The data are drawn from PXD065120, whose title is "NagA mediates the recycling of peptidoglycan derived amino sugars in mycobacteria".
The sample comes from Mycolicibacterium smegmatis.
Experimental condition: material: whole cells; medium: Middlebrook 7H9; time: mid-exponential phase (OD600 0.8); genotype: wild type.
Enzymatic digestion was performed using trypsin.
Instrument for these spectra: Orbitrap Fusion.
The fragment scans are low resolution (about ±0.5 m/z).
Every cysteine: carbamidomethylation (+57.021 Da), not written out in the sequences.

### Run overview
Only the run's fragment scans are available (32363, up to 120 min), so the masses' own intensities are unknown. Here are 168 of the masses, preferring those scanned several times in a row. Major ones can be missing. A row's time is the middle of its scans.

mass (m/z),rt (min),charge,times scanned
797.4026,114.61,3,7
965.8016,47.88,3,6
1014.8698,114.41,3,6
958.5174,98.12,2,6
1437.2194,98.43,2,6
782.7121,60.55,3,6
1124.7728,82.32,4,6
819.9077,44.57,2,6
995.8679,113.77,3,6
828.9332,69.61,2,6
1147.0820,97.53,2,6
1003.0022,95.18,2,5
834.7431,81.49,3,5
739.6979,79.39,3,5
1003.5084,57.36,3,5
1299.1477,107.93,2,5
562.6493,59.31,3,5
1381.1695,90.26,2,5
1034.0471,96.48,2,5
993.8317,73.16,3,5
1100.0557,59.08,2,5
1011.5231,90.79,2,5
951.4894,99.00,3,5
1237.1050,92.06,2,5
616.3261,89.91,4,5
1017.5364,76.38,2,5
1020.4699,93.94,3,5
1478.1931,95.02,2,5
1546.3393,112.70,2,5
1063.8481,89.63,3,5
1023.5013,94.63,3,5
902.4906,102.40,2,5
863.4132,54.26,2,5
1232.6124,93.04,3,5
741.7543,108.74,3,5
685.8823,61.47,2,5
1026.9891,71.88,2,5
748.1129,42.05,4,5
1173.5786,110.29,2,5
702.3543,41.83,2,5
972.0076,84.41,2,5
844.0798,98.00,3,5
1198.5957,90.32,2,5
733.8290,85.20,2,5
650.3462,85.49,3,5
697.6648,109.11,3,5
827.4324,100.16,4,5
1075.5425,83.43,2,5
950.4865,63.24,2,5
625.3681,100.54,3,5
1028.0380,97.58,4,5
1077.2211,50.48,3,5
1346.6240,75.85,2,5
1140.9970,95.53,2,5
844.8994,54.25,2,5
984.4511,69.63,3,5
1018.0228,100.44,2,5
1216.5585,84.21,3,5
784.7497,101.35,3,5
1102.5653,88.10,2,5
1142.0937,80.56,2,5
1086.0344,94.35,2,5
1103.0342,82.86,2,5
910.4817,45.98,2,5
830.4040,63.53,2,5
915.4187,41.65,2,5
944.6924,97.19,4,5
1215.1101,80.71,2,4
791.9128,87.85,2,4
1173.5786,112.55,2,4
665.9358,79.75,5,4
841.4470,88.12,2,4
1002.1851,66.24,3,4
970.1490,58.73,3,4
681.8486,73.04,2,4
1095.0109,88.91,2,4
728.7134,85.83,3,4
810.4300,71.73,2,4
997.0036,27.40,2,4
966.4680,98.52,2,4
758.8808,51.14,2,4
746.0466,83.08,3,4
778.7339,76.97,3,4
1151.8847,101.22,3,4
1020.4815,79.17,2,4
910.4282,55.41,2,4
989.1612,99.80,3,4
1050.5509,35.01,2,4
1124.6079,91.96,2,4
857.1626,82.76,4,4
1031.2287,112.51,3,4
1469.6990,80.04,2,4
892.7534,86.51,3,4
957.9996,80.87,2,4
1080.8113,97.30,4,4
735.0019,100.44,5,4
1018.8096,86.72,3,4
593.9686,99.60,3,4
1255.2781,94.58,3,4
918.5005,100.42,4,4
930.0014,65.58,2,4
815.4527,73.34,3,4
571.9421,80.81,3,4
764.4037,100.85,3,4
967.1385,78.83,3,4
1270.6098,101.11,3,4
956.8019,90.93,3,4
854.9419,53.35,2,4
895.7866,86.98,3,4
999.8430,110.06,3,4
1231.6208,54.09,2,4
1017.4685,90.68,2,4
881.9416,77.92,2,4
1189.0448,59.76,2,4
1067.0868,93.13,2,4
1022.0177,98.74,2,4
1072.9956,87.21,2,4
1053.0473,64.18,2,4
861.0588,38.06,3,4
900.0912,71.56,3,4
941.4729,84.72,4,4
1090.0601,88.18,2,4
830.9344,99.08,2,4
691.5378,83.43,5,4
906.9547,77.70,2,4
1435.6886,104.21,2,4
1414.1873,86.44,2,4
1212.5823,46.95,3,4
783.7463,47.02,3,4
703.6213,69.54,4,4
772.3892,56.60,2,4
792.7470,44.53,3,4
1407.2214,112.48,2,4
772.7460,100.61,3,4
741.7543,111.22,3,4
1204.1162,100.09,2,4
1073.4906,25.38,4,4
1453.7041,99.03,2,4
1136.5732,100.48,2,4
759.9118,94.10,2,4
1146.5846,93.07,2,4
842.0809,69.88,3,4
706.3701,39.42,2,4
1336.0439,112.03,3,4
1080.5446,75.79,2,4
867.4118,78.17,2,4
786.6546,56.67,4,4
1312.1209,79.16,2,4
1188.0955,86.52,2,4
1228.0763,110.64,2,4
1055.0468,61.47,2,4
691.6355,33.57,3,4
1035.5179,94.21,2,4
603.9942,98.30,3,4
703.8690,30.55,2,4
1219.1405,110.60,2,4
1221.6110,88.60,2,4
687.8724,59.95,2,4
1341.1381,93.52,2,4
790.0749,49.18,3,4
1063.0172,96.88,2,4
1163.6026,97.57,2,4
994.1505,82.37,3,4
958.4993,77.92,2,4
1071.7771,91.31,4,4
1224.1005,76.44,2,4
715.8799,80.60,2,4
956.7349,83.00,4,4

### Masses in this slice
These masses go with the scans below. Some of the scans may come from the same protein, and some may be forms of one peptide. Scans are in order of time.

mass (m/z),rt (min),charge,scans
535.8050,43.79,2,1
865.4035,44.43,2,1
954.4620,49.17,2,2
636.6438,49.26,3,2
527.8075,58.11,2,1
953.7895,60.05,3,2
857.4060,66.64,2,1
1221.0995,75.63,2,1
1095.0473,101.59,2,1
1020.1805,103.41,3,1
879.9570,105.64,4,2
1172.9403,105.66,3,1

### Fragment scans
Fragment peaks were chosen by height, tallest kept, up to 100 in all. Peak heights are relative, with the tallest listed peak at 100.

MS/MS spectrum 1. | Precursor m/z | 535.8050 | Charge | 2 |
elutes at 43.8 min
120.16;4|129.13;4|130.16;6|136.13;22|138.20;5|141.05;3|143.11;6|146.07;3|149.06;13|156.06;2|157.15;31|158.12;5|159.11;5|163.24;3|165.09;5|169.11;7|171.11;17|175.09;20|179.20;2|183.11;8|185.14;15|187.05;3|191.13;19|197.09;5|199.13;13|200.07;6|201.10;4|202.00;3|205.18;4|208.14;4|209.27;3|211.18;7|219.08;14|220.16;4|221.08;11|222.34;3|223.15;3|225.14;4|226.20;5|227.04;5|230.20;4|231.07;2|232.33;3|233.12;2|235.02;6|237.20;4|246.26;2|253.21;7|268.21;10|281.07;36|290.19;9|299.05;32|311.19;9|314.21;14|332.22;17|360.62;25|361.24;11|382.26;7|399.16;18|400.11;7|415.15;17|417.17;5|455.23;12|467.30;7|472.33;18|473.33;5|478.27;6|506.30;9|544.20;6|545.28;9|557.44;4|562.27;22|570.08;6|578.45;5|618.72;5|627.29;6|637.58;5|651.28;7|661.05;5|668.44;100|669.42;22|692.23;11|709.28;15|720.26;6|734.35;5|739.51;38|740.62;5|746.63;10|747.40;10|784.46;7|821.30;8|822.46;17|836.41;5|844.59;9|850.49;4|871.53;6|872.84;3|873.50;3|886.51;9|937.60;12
Sequence: LAM(+15.99)APVPSLR [secure, 99%]
From: Glutamate decarboxylase (gadB, I7G5Y1)
What each peak is:
| m/z | ion |
|---|---|
| 175.09 | y1 +R |
| 472.33 | y4 +PSL |
| 668.44 | y6 +PV |
| 739.51 | y7 +A |
| 886.51 | y8 +M(+15.99) |
| 185.14 | b2 +LA |
| 332.22 | b3 +M(+15.99) |
| 455.23 | y4-NH3 |
| 314.21 | b3-H2O |
| 157.15 | a2 or y1-H2O |
| 473.33 | y4+i |
| 669.42 | y6+i |
| 740.62 | y7+i |

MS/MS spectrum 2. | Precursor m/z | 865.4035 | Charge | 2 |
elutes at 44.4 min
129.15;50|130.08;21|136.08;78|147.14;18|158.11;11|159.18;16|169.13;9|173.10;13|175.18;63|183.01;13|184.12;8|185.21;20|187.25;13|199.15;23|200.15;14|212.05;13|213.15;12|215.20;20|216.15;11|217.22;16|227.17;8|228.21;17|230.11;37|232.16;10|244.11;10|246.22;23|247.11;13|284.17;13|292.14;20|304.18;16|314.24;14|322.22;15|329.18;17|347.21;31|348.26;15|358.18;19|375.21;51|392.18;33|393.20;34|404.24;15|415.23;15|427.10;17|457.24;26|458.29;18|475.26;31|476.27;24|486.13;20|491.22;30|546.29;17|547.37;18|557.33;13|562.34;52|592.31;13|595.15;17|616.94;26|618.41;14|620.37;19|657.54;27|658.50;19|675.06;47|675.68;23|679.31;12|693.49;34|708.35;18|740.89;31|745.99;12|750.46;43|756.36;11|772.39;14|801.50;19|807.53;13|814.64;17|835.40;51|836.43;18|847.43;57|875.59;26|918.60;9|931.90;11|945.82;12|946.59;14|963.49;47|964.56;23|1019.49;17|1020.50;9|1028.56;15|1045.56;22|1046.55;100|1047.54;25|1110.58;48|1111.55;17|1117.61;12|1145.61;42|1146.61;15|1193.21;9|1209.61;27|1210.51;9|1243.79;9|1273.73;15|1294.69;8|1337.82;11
Sequence: AGYTQVM(+15.99)QCLSQTAR [secure, 99%]
From: Glutamate decarboxylase (gadB, I7G5Y1)
What each peak is:
| m/z | ion |
|---|---|
| 175.18 | y1 +R |
| 246.22 | y2 +A |
| 347.21 | y3 +T |
| 475.26 | y4 +Q |
| 562.34 | y5 +S |
| 835.40 | y7 +CL |
| 963.49 | y8 +Q |
| 1110.58 | y9 +M(+15.99) |
| 1209.61 | y10 +V |
| 801.50 | y13^2 +YTQ |
| 129.15 | b2 +AG |
| 292.14 | b3 +Y |
| 393.20 | b4 +T |
| 620.37 | b6 +QV |
| 158.11 | y1-NH3 |
| 228.21 | y2-H2O |
| 329.18 | y3-H2O |
| 457.24 | y4-H2O |
| 375.21 | b4-H2O |
| 592.31 | a6 |
| 136.08 | immonium Y |
| 836.43 | y7+i |
| 964.56 | y8+i |
| 1111.55 | y9+i |
| 1210.51 | y10+i |

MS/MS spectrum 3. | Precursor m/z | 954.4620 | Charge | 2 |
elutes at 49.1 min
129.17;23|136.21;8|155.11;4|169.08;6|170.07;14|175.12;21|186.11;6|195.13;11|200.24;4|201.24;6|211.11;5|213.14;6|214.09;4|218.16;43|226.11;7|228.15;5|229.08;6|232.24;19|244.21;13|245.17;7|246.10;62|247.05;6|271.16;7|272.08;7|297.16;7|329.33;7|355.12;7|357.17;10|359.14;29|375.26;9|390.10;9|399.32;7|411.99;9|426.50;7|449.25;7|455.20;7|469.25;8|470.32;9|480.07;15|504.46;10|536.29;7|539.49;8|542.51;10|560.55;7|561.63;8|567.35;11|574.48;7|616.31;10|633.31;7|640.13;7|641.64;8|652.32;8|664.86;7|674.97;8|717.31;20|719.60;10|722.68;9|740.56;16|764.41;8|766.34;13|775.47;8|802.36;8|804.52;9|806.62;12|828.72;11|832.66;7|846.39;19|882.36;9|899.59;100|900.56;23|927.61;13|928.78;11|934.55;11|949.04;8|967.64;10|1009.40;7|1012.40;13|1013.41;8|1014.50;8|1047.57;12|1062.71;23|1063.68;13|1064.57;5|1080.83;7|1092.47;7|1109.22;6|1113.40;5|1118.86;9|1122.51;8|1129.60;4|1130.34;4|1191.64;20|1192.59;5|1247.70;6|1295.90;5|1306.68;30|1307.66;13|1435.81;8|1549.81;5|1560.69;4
Sequence: NMIDKDEYPATAAIEAR [secure, 99%]
From: Glutamate decarboxylase (gadB, I7G5Y1)
What each peak is:
| m/z | ion |
|---|---|
| 175.12 | y1 +R |
| 375.26 | y3 +EA |
| 802.36 | y8 |
| 899.59 | y9 +P |
| 1062.71 | y10 +Y |
| 1191.64 | y11 +E |
| 1306.68 | y12 +D |
| 1549.81 | y14 +DK |
| 775.47 | y14^2 |
| 359.14 | b3 +NMI |
| 717.31 | b6 +DKD |
| 846.39 | b7 +E |
| 1009.40 | b8 +Y |
| 357.17 | y3-H2O |
| 470.32 | y4-H2O |
| 766.34 | y14-H2O^2 |
| 229.08 | b2-NH3 |
| 218.16 | a2 |
| 246.10 | b2 or y2 |
| 136.21 | immonium Y |
| 900.56 | y9+i |
| 1063.68 | y10+i |
| 1192.59 | y11+i |
| 1307.66 | y12+i |

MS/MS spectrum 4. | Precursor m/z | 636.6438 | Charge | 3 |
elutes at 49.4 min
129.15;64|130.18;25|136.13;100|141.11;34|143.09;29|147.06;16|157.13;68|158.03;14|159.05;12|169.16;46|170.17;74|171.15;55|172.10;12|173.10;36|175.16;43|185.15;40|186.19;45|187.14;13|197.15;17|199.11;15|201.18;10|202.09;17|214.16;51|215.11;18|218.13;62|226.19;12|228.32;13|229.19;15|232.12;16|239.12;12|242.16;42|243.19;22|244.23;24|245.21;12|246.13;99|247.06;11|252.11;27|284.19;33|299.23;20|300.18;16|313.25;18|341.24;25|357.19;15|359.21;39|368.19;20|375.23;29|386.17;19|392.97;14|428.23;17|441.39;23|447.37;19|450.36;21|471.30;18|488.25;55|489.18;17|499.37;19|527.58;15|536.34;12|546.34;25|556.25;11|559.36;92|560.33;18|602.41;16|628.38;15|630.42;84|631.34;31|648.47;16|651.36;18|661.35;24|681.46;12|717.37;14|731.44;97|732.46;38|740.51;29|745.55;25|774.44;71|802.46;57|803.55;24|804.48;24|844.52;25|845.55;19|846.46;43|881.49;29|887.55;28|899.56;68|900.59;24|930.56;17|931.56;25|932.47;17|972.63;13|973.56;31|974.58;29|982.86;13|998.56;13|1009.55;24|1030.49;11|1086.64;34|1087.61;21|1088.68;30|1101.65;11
Same neutral mass as scan 3, at another charge and at about the same time. The peaks in common include that scan's b3, b6, b7, b8, y1, y3, y8 and y9.
Sequence: NMIDKDEYPATAAIEAR [secure, 99%]
From: Glutamate decarboxylase (gadB, I7G5Y1)
What each peak is:
| m/z | ion |
|---|---|
| 175.16 | y1 +R |
| 375.23 | y3 +EA |
| 488.25 | y4 +I |
| 559.36 | y5 +A |
| 630.42 | y6 +A |
| 731.44 | y7 +T |
| 802.46 | y8 +A |
| 899.56 | y9 +P |
| 450.36 | y9^2 |
| 359.21 | b3 +NMI |
| 602.41 | b5 +DK |
| 717.37 | b6 +D |
| 846.46 | b7 +E |
| 1009.55 | b8 +Y |
| 157.13 | y1-H2O |
| 357.19 | y3-H2O |
| 471.30 | y4-NH3 |
| 341.24 | b3-H2O |
| 218.13 | a2 |
| 229.19 | y2-NH3 or b2-NH3 |
| 246.13 | b2 or y2 |
| 136.13 | immonium Y |
| 489.18 | y4+i |
| 560.33 | y5+i |
| 631.34 | y6+i |
| 732.46 | y7+i |
| 803.55 | y8+i |
| 900.59 | y9+i |

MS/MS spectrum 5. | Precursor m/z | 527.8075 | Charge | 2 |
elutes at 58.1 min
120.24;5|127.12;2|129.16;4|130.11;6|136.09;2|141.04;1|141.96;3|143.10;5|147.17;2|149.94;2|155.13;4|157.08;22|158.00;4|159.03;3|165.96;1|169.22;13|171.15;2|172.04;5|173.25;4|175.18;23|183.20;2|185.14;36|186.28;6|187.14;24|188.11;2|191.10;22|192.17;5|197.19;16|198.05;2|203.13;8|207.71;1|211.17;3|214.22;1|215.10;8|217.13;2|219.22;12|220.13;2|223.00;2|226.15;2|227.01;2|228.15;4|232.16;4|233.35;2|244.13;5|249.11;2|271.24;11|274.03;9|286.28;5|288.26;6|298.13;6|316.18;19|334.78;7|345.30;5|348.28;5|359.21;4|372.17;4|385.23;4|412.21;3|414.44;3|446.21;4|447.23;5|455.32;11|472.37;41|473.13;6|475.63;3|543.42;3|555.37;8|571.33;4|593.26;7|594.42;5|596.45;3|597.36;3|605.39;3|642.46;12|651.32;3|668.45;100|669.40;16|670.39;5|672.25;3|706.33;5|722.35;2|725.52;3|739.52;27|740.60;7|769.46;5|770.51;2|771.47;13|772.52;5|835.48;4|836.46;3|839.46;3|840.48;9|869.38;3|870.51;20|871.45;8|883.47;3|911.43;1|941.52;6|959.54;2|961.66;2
Against scan 1, the neutral mass is about 15.99 Da lighter. The peaks in common include scan 1's b2, y1, y4, y6 and y7. Moved by the same mass: scan 1's b3 to 316.18, y8 to 870.51.
Sequence: LAMAPVPSLR [secure, 99%]
From: Glutamate decarboxylase (gadB, I7G5Y1)
What each peak is:
| m/z | ion |
|---|---|
| 175.18 | y1 +R |
| 472.37 | y4 +PSL |
| 571.33 | y5 +V |
| 668.45 | y6 +P |
| 739.52 | y7 +A |
| 870.51 | y8 +M |
| 941.52 | y9 +A |
| 185.14 | b2 +LA |
| 316.18 | b3 +M |
| 271.24 | y2-NH3 |
| 455.32 | y4-NH3 |
| 298.13 | b3-H2O |
| 359.21 | a4 |
| 555.37 | a6 |
| 157.08 | a2 or y1-H2O |
| 669.40 | y6+i |
| 740.60 | y7+i |
| 871.45 | y8+i |

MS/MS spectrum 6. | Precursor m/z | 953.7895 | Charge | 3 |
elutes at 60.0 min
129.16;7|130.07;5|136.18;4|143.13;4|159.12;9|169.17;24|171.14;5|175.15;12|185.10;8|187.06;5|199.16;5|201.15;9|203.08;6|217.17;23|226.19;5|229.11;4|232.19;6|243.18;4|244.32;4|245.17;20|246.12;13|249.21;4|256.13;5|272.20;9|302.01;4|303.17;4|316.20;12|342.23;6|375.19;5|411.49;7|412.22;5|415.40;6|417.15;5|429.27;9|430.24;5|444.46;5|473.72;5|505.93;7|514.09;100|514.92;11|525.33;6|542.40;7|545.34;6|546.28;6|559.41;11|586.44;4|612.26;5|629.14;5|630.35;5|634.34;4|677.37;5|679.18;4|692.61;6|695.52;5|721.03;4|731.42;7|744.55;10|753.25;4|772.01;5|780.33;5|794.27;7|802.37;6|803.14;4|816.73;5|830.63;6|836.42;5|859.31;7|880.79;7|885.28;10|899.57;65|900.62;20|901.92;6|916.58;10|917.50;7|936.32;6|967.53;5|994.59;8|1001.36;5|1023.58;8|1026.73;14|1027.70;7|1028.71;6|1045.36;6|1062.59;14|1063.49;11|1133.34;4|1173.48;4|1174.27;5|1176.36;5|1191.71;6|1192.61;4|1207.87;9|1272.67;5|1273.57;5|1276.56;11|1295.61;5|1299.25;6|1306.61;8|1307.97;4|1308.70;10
Relative to scan 4, the neutral mass is about 951.44 Da heavier. Shared peaks include scan 4's y1, y3, y5, y7, y8 and y9.
Sequence: LMAETFDKNM(+15.99)IDKDEYPATAAIEAR [secure, 99%]
From: Glutamate decarboxylase (gadB, I7G5Y1)
What each peak is:
| m/z | ion |
|---|---|
| 175.15 | y1 +R |
| 375.19 | y3 +EA |
| 559.41 | y5 +AI |
| 731.42 | y7 +TA |
| 802.37 | y8 +A |
| 899.57 | y9 +P |
| 1062.59 | y10 +Y |
| 1191.71 | y11 +E |
| 1306.61 | y12 +D |
| 1026.73 | y18^2 |
| 1207.87 | y21^2 +TFD |
| 1272.67 | y22^2 +E |
| 245.17 | b2 +LM |
| 316.20 | b3 +A |
| 217.17 | a2 |
| 136.18 | immonium Y |
| 900.62 | y9+i |
| 1063.49 | y10+i |
| 1192.61 | y11+i |

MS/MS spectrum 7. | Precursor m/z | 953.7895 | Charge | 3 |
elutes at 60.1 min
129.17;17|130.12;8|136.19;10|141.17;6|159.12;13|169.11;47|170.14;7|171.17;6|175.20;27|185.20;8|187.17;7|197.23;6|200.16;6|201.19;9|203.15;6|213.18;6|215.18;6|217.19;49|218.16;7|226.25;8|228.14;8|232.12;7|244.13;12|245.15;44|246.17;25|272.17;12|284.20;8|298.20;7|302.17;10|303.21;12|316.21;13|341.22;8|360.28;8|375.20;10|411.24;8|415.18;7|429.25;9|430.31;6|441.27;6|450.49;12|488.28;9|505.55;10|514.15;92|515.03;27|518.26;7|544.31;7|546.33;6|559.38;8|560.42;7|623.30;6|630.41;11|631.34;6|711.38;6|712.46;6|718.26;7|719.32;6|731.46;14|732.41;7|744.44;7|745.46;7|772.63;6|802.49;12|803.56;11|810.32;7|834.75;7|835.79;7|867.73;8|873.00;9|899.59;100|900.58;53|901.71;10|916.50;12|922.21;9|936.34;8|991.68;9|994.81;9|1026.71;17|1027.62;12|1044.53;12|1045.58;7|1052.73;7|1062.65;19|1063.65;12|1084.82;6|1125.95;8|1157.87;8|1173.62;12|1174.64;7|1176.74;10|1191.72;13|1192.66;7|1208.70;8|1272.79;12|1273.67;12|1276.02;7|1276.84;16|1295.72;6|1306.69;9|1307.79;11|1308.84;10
The same precursor as scan 6 and at about the same time. The peaks in common include scan 6's y7, y8, y9, y10, y11, y12, y18^2 and y22^2.
Sequence: LMAETFDKNM(+15.99)IDKDEYPATAAIEAR [secure, 99%]
From: Glutamate decarboxylase (gadB, I7G5Y1)
What each peak is:
| m/z | ion |
|---|---|
| 175.20 | y1 +R |
| 246.17 | y2 +A |
| 375.20 | y3 +E |
| 488.28 | y4 +I |
| 559.38 | y5 +A |
| 630.41 | y6 +A |
| 731.46 | y7 +T |
| 802.49 | y8 +A |
| 899.59 | y9 +P |
| 450.49 | y9^2 |
| 1062.65 | y10 +Y |
| 1191.72 | y11 +E |
| 1306.69 | y12 +D |
| 1026.71 | y18^2 |
| 1272.79 | y22^2 |
| 245.15 | b2 +LM |
| 316.21 | b3 +A |
| 546.33 | b5 +ET |
| 1307.79 | b23^2 |
| 1173.62 | y11-H2O |
| 298.20 | b3-H2O |
| 217.19 | a2 |
| 228.14 | y2-H2O or b2-NH3 |
| 136.19 | immonium Y |
| 631.34 | y6+i |
| 732.41 | y7+i |
| 900.58 | y9+i |
| 1063.65 | y10+i |
| 1192.66 | y11+i |

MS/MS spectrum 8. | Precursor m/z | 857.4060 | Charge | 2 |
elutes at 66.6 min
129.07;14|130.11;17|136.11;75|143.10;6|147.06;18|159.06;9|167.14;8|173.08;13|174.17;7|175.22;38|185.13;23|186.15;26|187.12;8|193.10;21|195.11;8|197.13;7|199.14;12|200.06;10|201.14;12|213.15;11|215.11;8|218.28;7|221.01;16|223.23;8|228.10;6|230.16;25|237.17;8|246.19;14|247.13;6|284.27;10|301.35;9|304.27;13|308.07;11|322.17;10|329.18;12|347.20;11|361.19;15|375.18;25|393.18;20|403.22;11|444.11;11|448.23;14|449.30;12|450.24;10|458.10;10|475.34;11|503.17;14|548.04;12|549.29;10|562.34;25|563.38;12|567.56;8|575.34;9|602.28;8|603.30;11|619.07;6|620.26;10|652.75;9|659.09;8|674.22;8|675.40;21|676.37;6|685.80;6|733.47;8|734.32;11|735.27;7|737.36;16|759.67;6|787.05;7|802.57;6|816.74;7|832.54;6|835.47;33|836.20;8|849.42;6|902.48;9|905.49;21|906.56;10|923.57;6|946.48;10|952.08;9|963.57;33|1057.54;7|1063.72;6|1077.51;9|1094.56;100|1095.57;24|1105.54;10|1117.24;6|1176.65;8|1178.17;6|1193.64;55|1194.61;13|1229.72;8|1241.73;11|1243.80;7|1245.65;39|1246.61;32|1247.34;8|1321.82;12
Compared with scan 2, the neutral mass is about 16.00 Da lighter. The peaks in common include scan 2's b6, y1, y2, y3, y4, y5, y7 and y8. Shifted by that mass: that scan's y9 to 1094.56, y10 to 1193.64.
Sequence: AGYTQVMQCLSQTAR [secure, 99%]
From: Glutamate decarboxylase (gadB, I7G5Y1)
What each peak is:
| m/z | ion |
|---|---|
| 175.22 | y1 +R |
| 246.19 | y2 +A |
| 347.20 | y3 +T |
| 475.34 | y4 +Q |
| 562.34 | y5 +S |
| 675.40 | y6 +L |
| 835.47 | y7 +C |
| 963.57 | y8 +Q |
| 1094.56 | y9 +M |
| 548.04 | y9^2 |
| 1193.64 | y10 +V |
| 1321.82 | y11 +Q |
| 129.07 | b2 +AG |
| 393.18 | b4 +YT |
| 620.26 | b6 +QV |
| 228.10 | y2-H2O |
| 946.48 | y8-NH3 |
| 1077.51 | y9-NH3 |
| 1176.65 | y10-NH3 |
| 375.18 | b4-H2O |
| 503.17 | b5-H2O |
| 602.28 | b6-H2O |
| 603.30 | b6-NH3 |
| 733.47 | b7-H2O |
| 734.32 | b7-NH3 |
| 136.11 | immonium Y |
| 563.38 | y5+i |
| 676.37 | y6+i |
| 735.27 | b7-NH3+i |
| 1095.57 | y9+i |
| 1194.61 | y10+i |

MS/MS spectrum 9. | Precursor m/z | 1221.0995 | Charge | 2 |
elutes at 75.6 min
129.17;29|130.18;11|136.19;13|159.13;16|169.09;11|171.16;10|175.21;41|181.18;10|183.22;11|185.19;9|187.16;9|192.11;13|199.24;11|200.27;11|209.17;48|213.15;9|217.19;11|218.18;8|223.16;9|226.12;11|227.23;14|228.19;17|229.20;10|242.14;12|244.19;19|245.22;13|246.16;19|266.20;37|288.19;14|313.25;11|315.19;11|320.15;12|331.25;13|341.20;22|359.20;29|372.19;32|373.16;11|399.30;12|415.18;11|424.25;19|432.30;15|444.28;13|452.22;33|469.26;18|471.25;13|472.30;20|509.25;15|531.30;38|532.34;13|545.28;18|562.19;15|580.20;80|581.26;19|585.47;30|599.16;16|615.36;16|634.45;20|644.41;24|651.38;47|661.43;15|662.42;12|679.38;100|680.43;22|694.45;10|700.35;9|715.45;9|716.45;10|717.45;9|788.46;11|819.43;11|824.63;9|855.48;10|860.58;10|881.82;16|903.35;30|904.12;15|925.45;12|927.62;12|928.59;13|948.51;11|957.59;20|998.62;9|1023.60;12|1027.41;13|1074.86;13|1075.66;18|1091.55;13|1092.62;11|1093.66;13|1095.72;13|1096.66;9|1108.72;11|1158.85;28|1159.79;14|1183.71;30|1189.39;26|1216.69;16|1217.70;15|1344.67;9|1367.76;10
Sequence: AHGWQVPAYTM(+15.99)PEGAEDVVVLR [secure, 99%]
From: Glutamate decarboxylase (gadB, I7G5Y1)
What each peak is:
| m/z | ion |
|---|---|
| 175.21 | y1 +R |
| 288.19 | y2 +L |
| 585.47 | y5 +VVV |
| 700.35 | y6 +D |
| 957.59 | y9 +GAE |
| 1183.71 | y11 +PE |
| 716.45 | y13^2 +TM(+15.99) |
| 209.17 | b2 +AH |
| 266.20 | b3 +G |
| 452.22 | b4 +W |
| 580.20 | b5 +Q |
| 679.38 | b6 +V |
| 661.43 | b6-H2O |
| 1093.66 | b10-H2O |
| 181.18 | a2 |
| 424.25 | a4 |
| 651.38 | a6 |
| 819.43 | a8 |
| 136.19 | immonium Y |
| 159.13 | immonium W |
| 581.26 | b5+i |
| 680.43 | b6+i |

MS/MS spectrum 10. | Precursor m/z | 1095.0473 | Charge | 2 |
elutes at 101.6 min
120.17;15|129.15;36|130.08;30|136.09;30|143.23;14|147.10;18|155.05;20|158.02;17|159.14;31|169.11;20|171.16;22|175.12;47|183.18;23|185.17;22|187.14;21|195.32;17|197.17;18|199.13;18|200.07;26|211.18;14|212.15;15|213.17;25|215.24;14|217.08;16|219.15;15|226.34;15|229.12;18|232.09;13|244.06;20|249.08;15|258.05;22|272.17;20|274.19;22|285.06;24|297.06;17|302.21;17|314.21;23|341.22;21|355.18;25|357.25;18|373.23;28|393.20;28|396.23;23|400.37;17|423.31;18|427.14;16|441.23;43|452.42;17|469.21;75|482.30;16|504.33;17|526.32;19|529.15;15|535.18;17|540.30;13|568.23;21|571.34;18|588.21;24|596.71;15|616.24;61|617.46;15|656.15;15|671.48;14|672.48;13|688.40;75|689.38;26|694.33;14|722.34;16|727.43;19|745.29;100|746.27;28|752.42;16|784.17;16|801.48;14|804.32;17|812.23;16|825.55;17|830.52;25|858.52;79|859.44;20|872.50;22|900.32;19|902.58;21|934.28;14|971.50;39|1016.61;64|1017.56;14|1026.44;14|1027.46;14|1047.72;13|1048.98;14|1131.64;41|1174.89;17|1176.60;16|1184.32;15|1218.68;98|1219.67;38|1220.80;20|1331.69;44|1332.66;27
Sequence: DSEHFELISDGSAIPVVAFR [secure, 99%]
From: Glutamate decarboxylase (gadB, I7G5Y1)
What each peak is:
| m/z | ion |
|---|---|
| 393.20 | y3 +AFR |
| 688.40 | y6 +PVV |
| 801.48 | y7 +I |
| 872.50 | y8 +A |
| 1016.61 | y10 +GS |
| 1131.64 | y11 +D |
| 1218.68 | y12 +S |
| 1331.69 | y13 +I |
| 469.21 | b4 |
| 616.24 | b5 +F |
| 745.29 | b6 +E |
| 858.52 | b7 +L |
| 971.50 | b8 +I |
| 185.17 | b2-H2O |
| 441.23 | a4 |
| 588.21 | a5 |
| 175.12 | y1 or a2 |
| 120.17 | immonium F |
| 689.38 | y6+i |
| 746.27 | b6+i |
| 859.44 | b7+i |
| 1017.56 | y10+i |
| 1219.67 | y12+i |
| 1332.66 | y13+i |

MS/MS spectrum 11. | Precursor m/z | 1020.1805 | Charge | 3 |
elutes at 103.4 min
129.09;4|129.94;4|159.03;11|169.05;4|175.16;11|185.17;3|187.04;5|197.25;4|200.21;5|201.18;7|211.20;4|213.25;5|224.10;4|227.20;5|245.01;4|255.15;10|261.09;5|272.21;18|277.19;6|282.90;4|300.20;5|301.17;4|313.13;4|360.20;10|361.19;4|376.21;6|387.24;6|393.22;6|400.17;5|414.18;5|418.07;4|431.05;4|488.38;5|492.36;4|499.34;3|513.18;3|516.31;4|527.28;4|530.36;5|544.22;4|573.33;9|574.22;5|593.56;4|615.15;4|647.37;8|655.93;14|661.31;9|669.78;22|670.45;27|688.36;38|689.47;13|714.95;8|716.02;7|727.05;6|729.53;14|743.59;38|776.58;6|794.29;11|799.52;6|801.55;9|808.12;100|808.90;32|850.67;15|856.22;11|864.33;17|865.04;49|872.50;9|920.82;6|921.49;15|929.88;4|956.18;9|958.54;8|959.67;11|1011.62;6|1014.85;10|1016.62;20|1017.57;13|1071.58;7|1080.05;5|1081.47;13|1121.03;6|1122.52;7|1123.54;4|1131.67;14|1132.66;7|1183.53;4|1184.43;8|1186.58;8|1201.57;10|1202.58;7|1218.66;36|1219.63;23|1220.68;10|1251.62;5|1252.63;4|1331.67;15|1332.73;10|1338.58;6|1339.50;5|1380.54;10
Against scan 10, the neutral mass is about 869.44 Da heavier. Recurring here: that scan's y3, y6, y7, y8, y10, y11, y12 and y13. Shifted by that mass: that scan's b4 to 1338.58 (b11 here).
Sequence: WLGDELRDSEHFELISDGSAIPVVAFR [secure, 99%]
From: Glutamate decarboxylase (gadB, I7G5Y1)
What each peak is:
| m/z | ion |
|---|---|
| 175.16 | y1 +R |
| 393.22 | y3 +AF |
| 492.36 | y4 +V |
| 688.36 | y6 +PV |
| 801.55 | y7 +I |
| 872.50 | y8 +A |
| 959.67 | y9 +S |
| 1016.62 | y10 +G |
| 1131.67 | y11 +D |
| 1218.66 | y12 +S |
| 1331.67 | y13 +I |
| 1380.54 | y25^2 |
| 300.20 | b2 +WL |
| 1201.57 | b10 |
| 1338.58 | b11 +H |
| 669.78 | b11^2 |
| 743.59 | b12^2 +F |
| 808.12 | b13^2 +E |
| 864.33 | b14^2 +L |
| 376.21 | y3-NH3 |
| 670.45 | y6-H2O |
| 1183.53 | b10-H2O |
| 272.21 | a2 |
| 573.33 | a5 or y5-H2O |
| 159.03 | immonium W |
| 689.47 | y6+i |
| 1017.57 | y10+i |
| 1132.66 | y11+i |
| 1202.58 | b10+i |
| 1219.63 | y12+i |
| 1332.73 | y13+i |
| 1339.50 | b11+i |

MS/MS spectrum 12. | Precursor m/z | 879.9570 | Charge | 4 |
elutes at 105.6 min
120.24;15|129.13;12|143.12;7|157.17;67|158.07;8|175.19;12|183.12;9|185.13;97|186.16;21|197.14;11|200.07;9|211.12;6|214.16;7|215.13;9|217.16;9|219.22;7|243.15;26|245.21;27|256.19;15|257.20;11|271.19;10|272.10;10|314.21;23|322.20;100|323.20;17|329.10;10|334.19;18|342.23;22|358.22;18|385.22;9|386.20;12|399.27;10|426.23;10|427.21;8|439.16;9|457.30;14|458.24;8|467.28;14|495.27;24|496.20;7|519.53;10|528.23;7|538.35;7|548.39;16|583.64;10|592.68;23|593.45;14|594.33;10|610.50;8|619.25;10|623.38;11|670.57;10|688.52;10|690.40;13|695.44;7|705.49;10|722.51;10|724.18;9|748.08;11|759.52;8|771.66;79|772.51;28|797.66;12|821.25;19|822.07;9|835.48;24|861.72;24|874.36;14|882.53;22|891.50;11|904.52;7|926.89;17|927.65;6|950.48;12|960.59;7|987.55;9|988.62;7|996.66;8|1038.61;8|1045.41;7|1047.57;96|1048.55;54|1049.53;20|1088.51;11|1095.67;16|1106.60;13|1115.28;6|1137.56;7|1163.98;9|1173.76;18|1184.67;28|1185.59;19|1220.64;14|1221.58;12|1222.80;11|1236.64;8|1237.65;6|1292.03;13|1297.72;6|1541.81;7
Sequence: LAAGGGVDVPVHVDAASGGFVVPFIHPDLVWDFR [secure, 99%]
From: Glutamate decarboxylase (gadB, I7G5Y1)
What each peak is:
| m/z | ion |
|---|---|
| 175.19 | y1 +R |
| 322.20 | y2 +F |
| 219.22 | y3^2 +D |
| 835.48 | y6 +LVW |
| 950.48 | y7 +D |
| 1047.57 | y8 +P |
| 1184.67 | y9 +H |
| 1297.72 | y10 +I |
| 1541.81 | y12 +PF |
| 771.66 | y12^2 |
| 185.13 | b2 +LA |
| 256.19 | b3 +A |
| 214.16 | b6^2 +GGG |
| 342.23 | a5 |
| 399.27 | a6 |
| 157.17 | a2 or y1-H2O |
| 623.38 | y4 or b8-H2O |
| 120.24 | immonium F |
| 1048.55 | y8+i |
| 1185.59 | y9+i |

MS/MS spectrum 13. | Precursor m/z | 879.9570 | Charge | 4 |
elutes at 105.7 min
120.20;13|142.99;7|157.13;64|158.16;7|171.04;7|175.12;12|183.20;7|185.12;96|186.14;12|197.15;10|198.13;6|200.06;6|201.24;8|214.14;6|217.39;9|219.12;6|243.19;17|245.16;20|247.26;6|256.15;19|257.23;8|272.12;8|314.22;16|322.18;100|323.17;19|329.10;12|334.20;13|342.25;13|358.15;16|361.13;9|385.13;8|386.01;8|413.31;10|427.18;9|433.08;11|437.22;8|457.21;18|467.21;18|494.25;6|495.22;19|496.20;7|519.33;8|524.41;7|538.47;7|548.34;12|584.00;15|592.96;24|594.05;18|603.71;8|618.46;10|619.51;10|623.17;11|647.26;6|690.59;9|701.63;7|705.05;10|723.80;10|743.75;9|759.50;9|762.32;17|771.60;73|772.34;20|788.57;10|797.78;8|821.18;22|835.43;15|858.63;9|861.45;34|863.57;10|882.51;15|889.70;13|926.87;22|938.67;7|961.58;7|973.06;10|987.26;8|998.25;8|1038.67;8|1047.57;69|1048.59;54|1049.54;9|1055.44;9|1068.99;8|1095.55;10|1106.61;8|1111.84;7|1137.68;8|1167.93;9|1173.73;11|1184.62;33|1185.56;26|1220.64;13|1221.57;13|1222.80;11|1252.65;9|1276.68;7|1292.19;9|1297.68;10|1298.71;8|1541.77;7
The same precursor as scan 12 and at about the same time. The peaks in common include scan 12's y2, y3^2, y6, y8, y9, y10, y12 and y12^2.
Sequence: LAAGGGVDVPVHVDAASGGFVVPFIHPDLVWDFR [secure, 99%]
From: Glutamate decarboxylase (gadB, I7G5Y1)
What each peak is:
| m/z | ion |
|---|---|
| 175.12 | y1 +R |
| 322.18 | y2 +F |
| 437.22 | y3 +D |
| 219.12 | y3^2 |
| 835.43 | y6 +LVW |
| 1047.57 | y8 +PD |
| 524.41 | y8^2 |
| 1184.62 | y9 +H |
| 592.96 | y9^2 |
| 1297.68 | y10 +I |
| 1541.77 | y12 +PF |
| 771.60 | y12^2 |
| 861.45 | y23^3 |
| 1068.99 | y30^3 |
| 1111.84 | y32^3 +AG |
| 185.12 | b2 +LA |
| 256.15 | b3 +A |
| 427.18 | b6 +GGG |
| 214.14 | b6^2 |
| 889.70 | b20^2 |
| 342.25 | a5 |
| 157.13 | a2 or y1-H2O |
| 120.20 | immonium F |
| 1048.59 | y8+i |
| 1185.56 | y9+i |
| 1298.71 | y10+i |

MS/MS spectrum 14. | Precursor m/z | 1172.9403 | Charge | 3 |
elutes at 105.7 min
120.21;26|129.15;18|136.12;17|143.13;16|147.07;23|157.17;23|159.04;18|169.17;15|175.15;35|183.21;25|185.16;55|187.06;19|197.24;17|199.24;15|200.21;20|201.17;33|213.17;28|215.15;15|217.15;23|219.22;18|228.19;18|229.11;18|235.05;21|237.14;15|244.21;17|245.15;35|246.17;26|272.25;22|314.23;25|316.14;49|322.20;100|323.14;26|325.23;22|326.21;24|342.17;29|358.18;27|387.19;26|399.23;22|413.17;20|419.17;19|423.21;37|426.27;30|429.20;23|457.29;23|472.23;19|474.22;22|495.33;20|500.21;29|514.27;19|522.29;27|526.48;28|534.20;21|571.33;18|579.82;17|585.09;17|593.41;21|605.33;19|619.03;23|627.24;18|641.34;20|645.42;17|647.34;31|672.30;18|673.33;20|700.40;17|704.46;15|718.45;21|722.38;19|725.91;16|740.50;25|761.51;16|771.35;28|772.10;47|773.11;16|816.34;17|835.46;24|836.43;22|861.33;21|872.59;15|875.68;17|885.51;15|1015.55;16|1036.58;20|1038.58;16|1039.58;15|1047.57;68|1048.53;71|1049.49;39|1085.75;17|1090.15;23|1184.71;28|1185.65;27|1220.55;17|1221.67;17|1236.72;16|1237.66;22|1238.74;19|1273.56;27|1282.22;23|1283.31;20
The same neutral mass as scan 12, at another charge and at about the same time. The peaks in common include that scan's b2, y1, y2, y6, y8 and y9.
Sequence: LAAGGGVDVPVHVDAASGGFVVPFIHPDLVWDFR [probable, 90%]
From: Glutamate decarboxylase (gadB, I7G5Y1)
What each peak is:
| m/z | ion |
|---|---|
| 175.15 | y1 +R |
| 322.20 | y2 +F |
| 722.38 | y5 +VWD |
| 835.46 | y6 +L |
| 1047.57 | y8 +PD |
| 1184.71 | y9 +H |
| 185.16 | b2 +LA |
| 641.34 | b8 |
| 740.50 | b9 +V |
| 605.33 | y4-H2O |
| 228.19 | a3 |
| 399.23 | a6 |
| 157.17 | a2 or y1-H2O |
| 120.21 | immonium F |
| 159.04 | immonium W |
| 1185.65 | y9+i |

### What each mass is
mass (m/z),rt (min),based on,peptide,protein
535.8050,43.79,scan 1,LAM(+15.99)APVPSLR,gadB
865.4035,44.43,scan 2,AGYTQVM(+15.99)QCLSQTAR,gadB
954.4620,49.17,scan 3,NMIDKDEYPATAAIEAR,gadB
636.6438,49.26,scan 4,NMIDKDEYPATAAIEAR,gadB
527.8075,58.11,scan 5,LAMAPVPSLR,gadB
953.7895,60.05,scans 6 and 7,LMAETFDKNM(+15.99)IDKDEYPATAAIEAR,gadB
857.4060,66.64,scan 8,AGYTQVMQCLSQTAR,gadB
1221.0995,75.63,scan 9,AHGWQVPAYTM(+15.99)PEGAEDVVVLR,gadB
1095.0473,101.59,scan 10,DSEHFELISDGSAIPVVAFR,gadB
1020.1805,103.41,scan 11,WLGDELRDSEHFELISDGSAIPVVAFR,gadB
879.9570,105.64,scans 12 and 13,LAAGGGVDVPVHVDAASGGFVVPFIHPDLVWDFR,gadB
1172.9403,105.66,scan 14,LAAGGGVDVPVHVDAASGGFVVPFIHPDLVWDFR,gadB

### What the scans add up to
- Scans 1, 2, 3, 4, 5, 6, 7, 8, 9, 10, 11, 12, 13 and 14: 8 peptides of Glutamate decarboxylase (gadB, I7G5Y1). These scans cover residues 27-36, 80-104, 237-270, 344-385 and 403-424 of its 467 residues.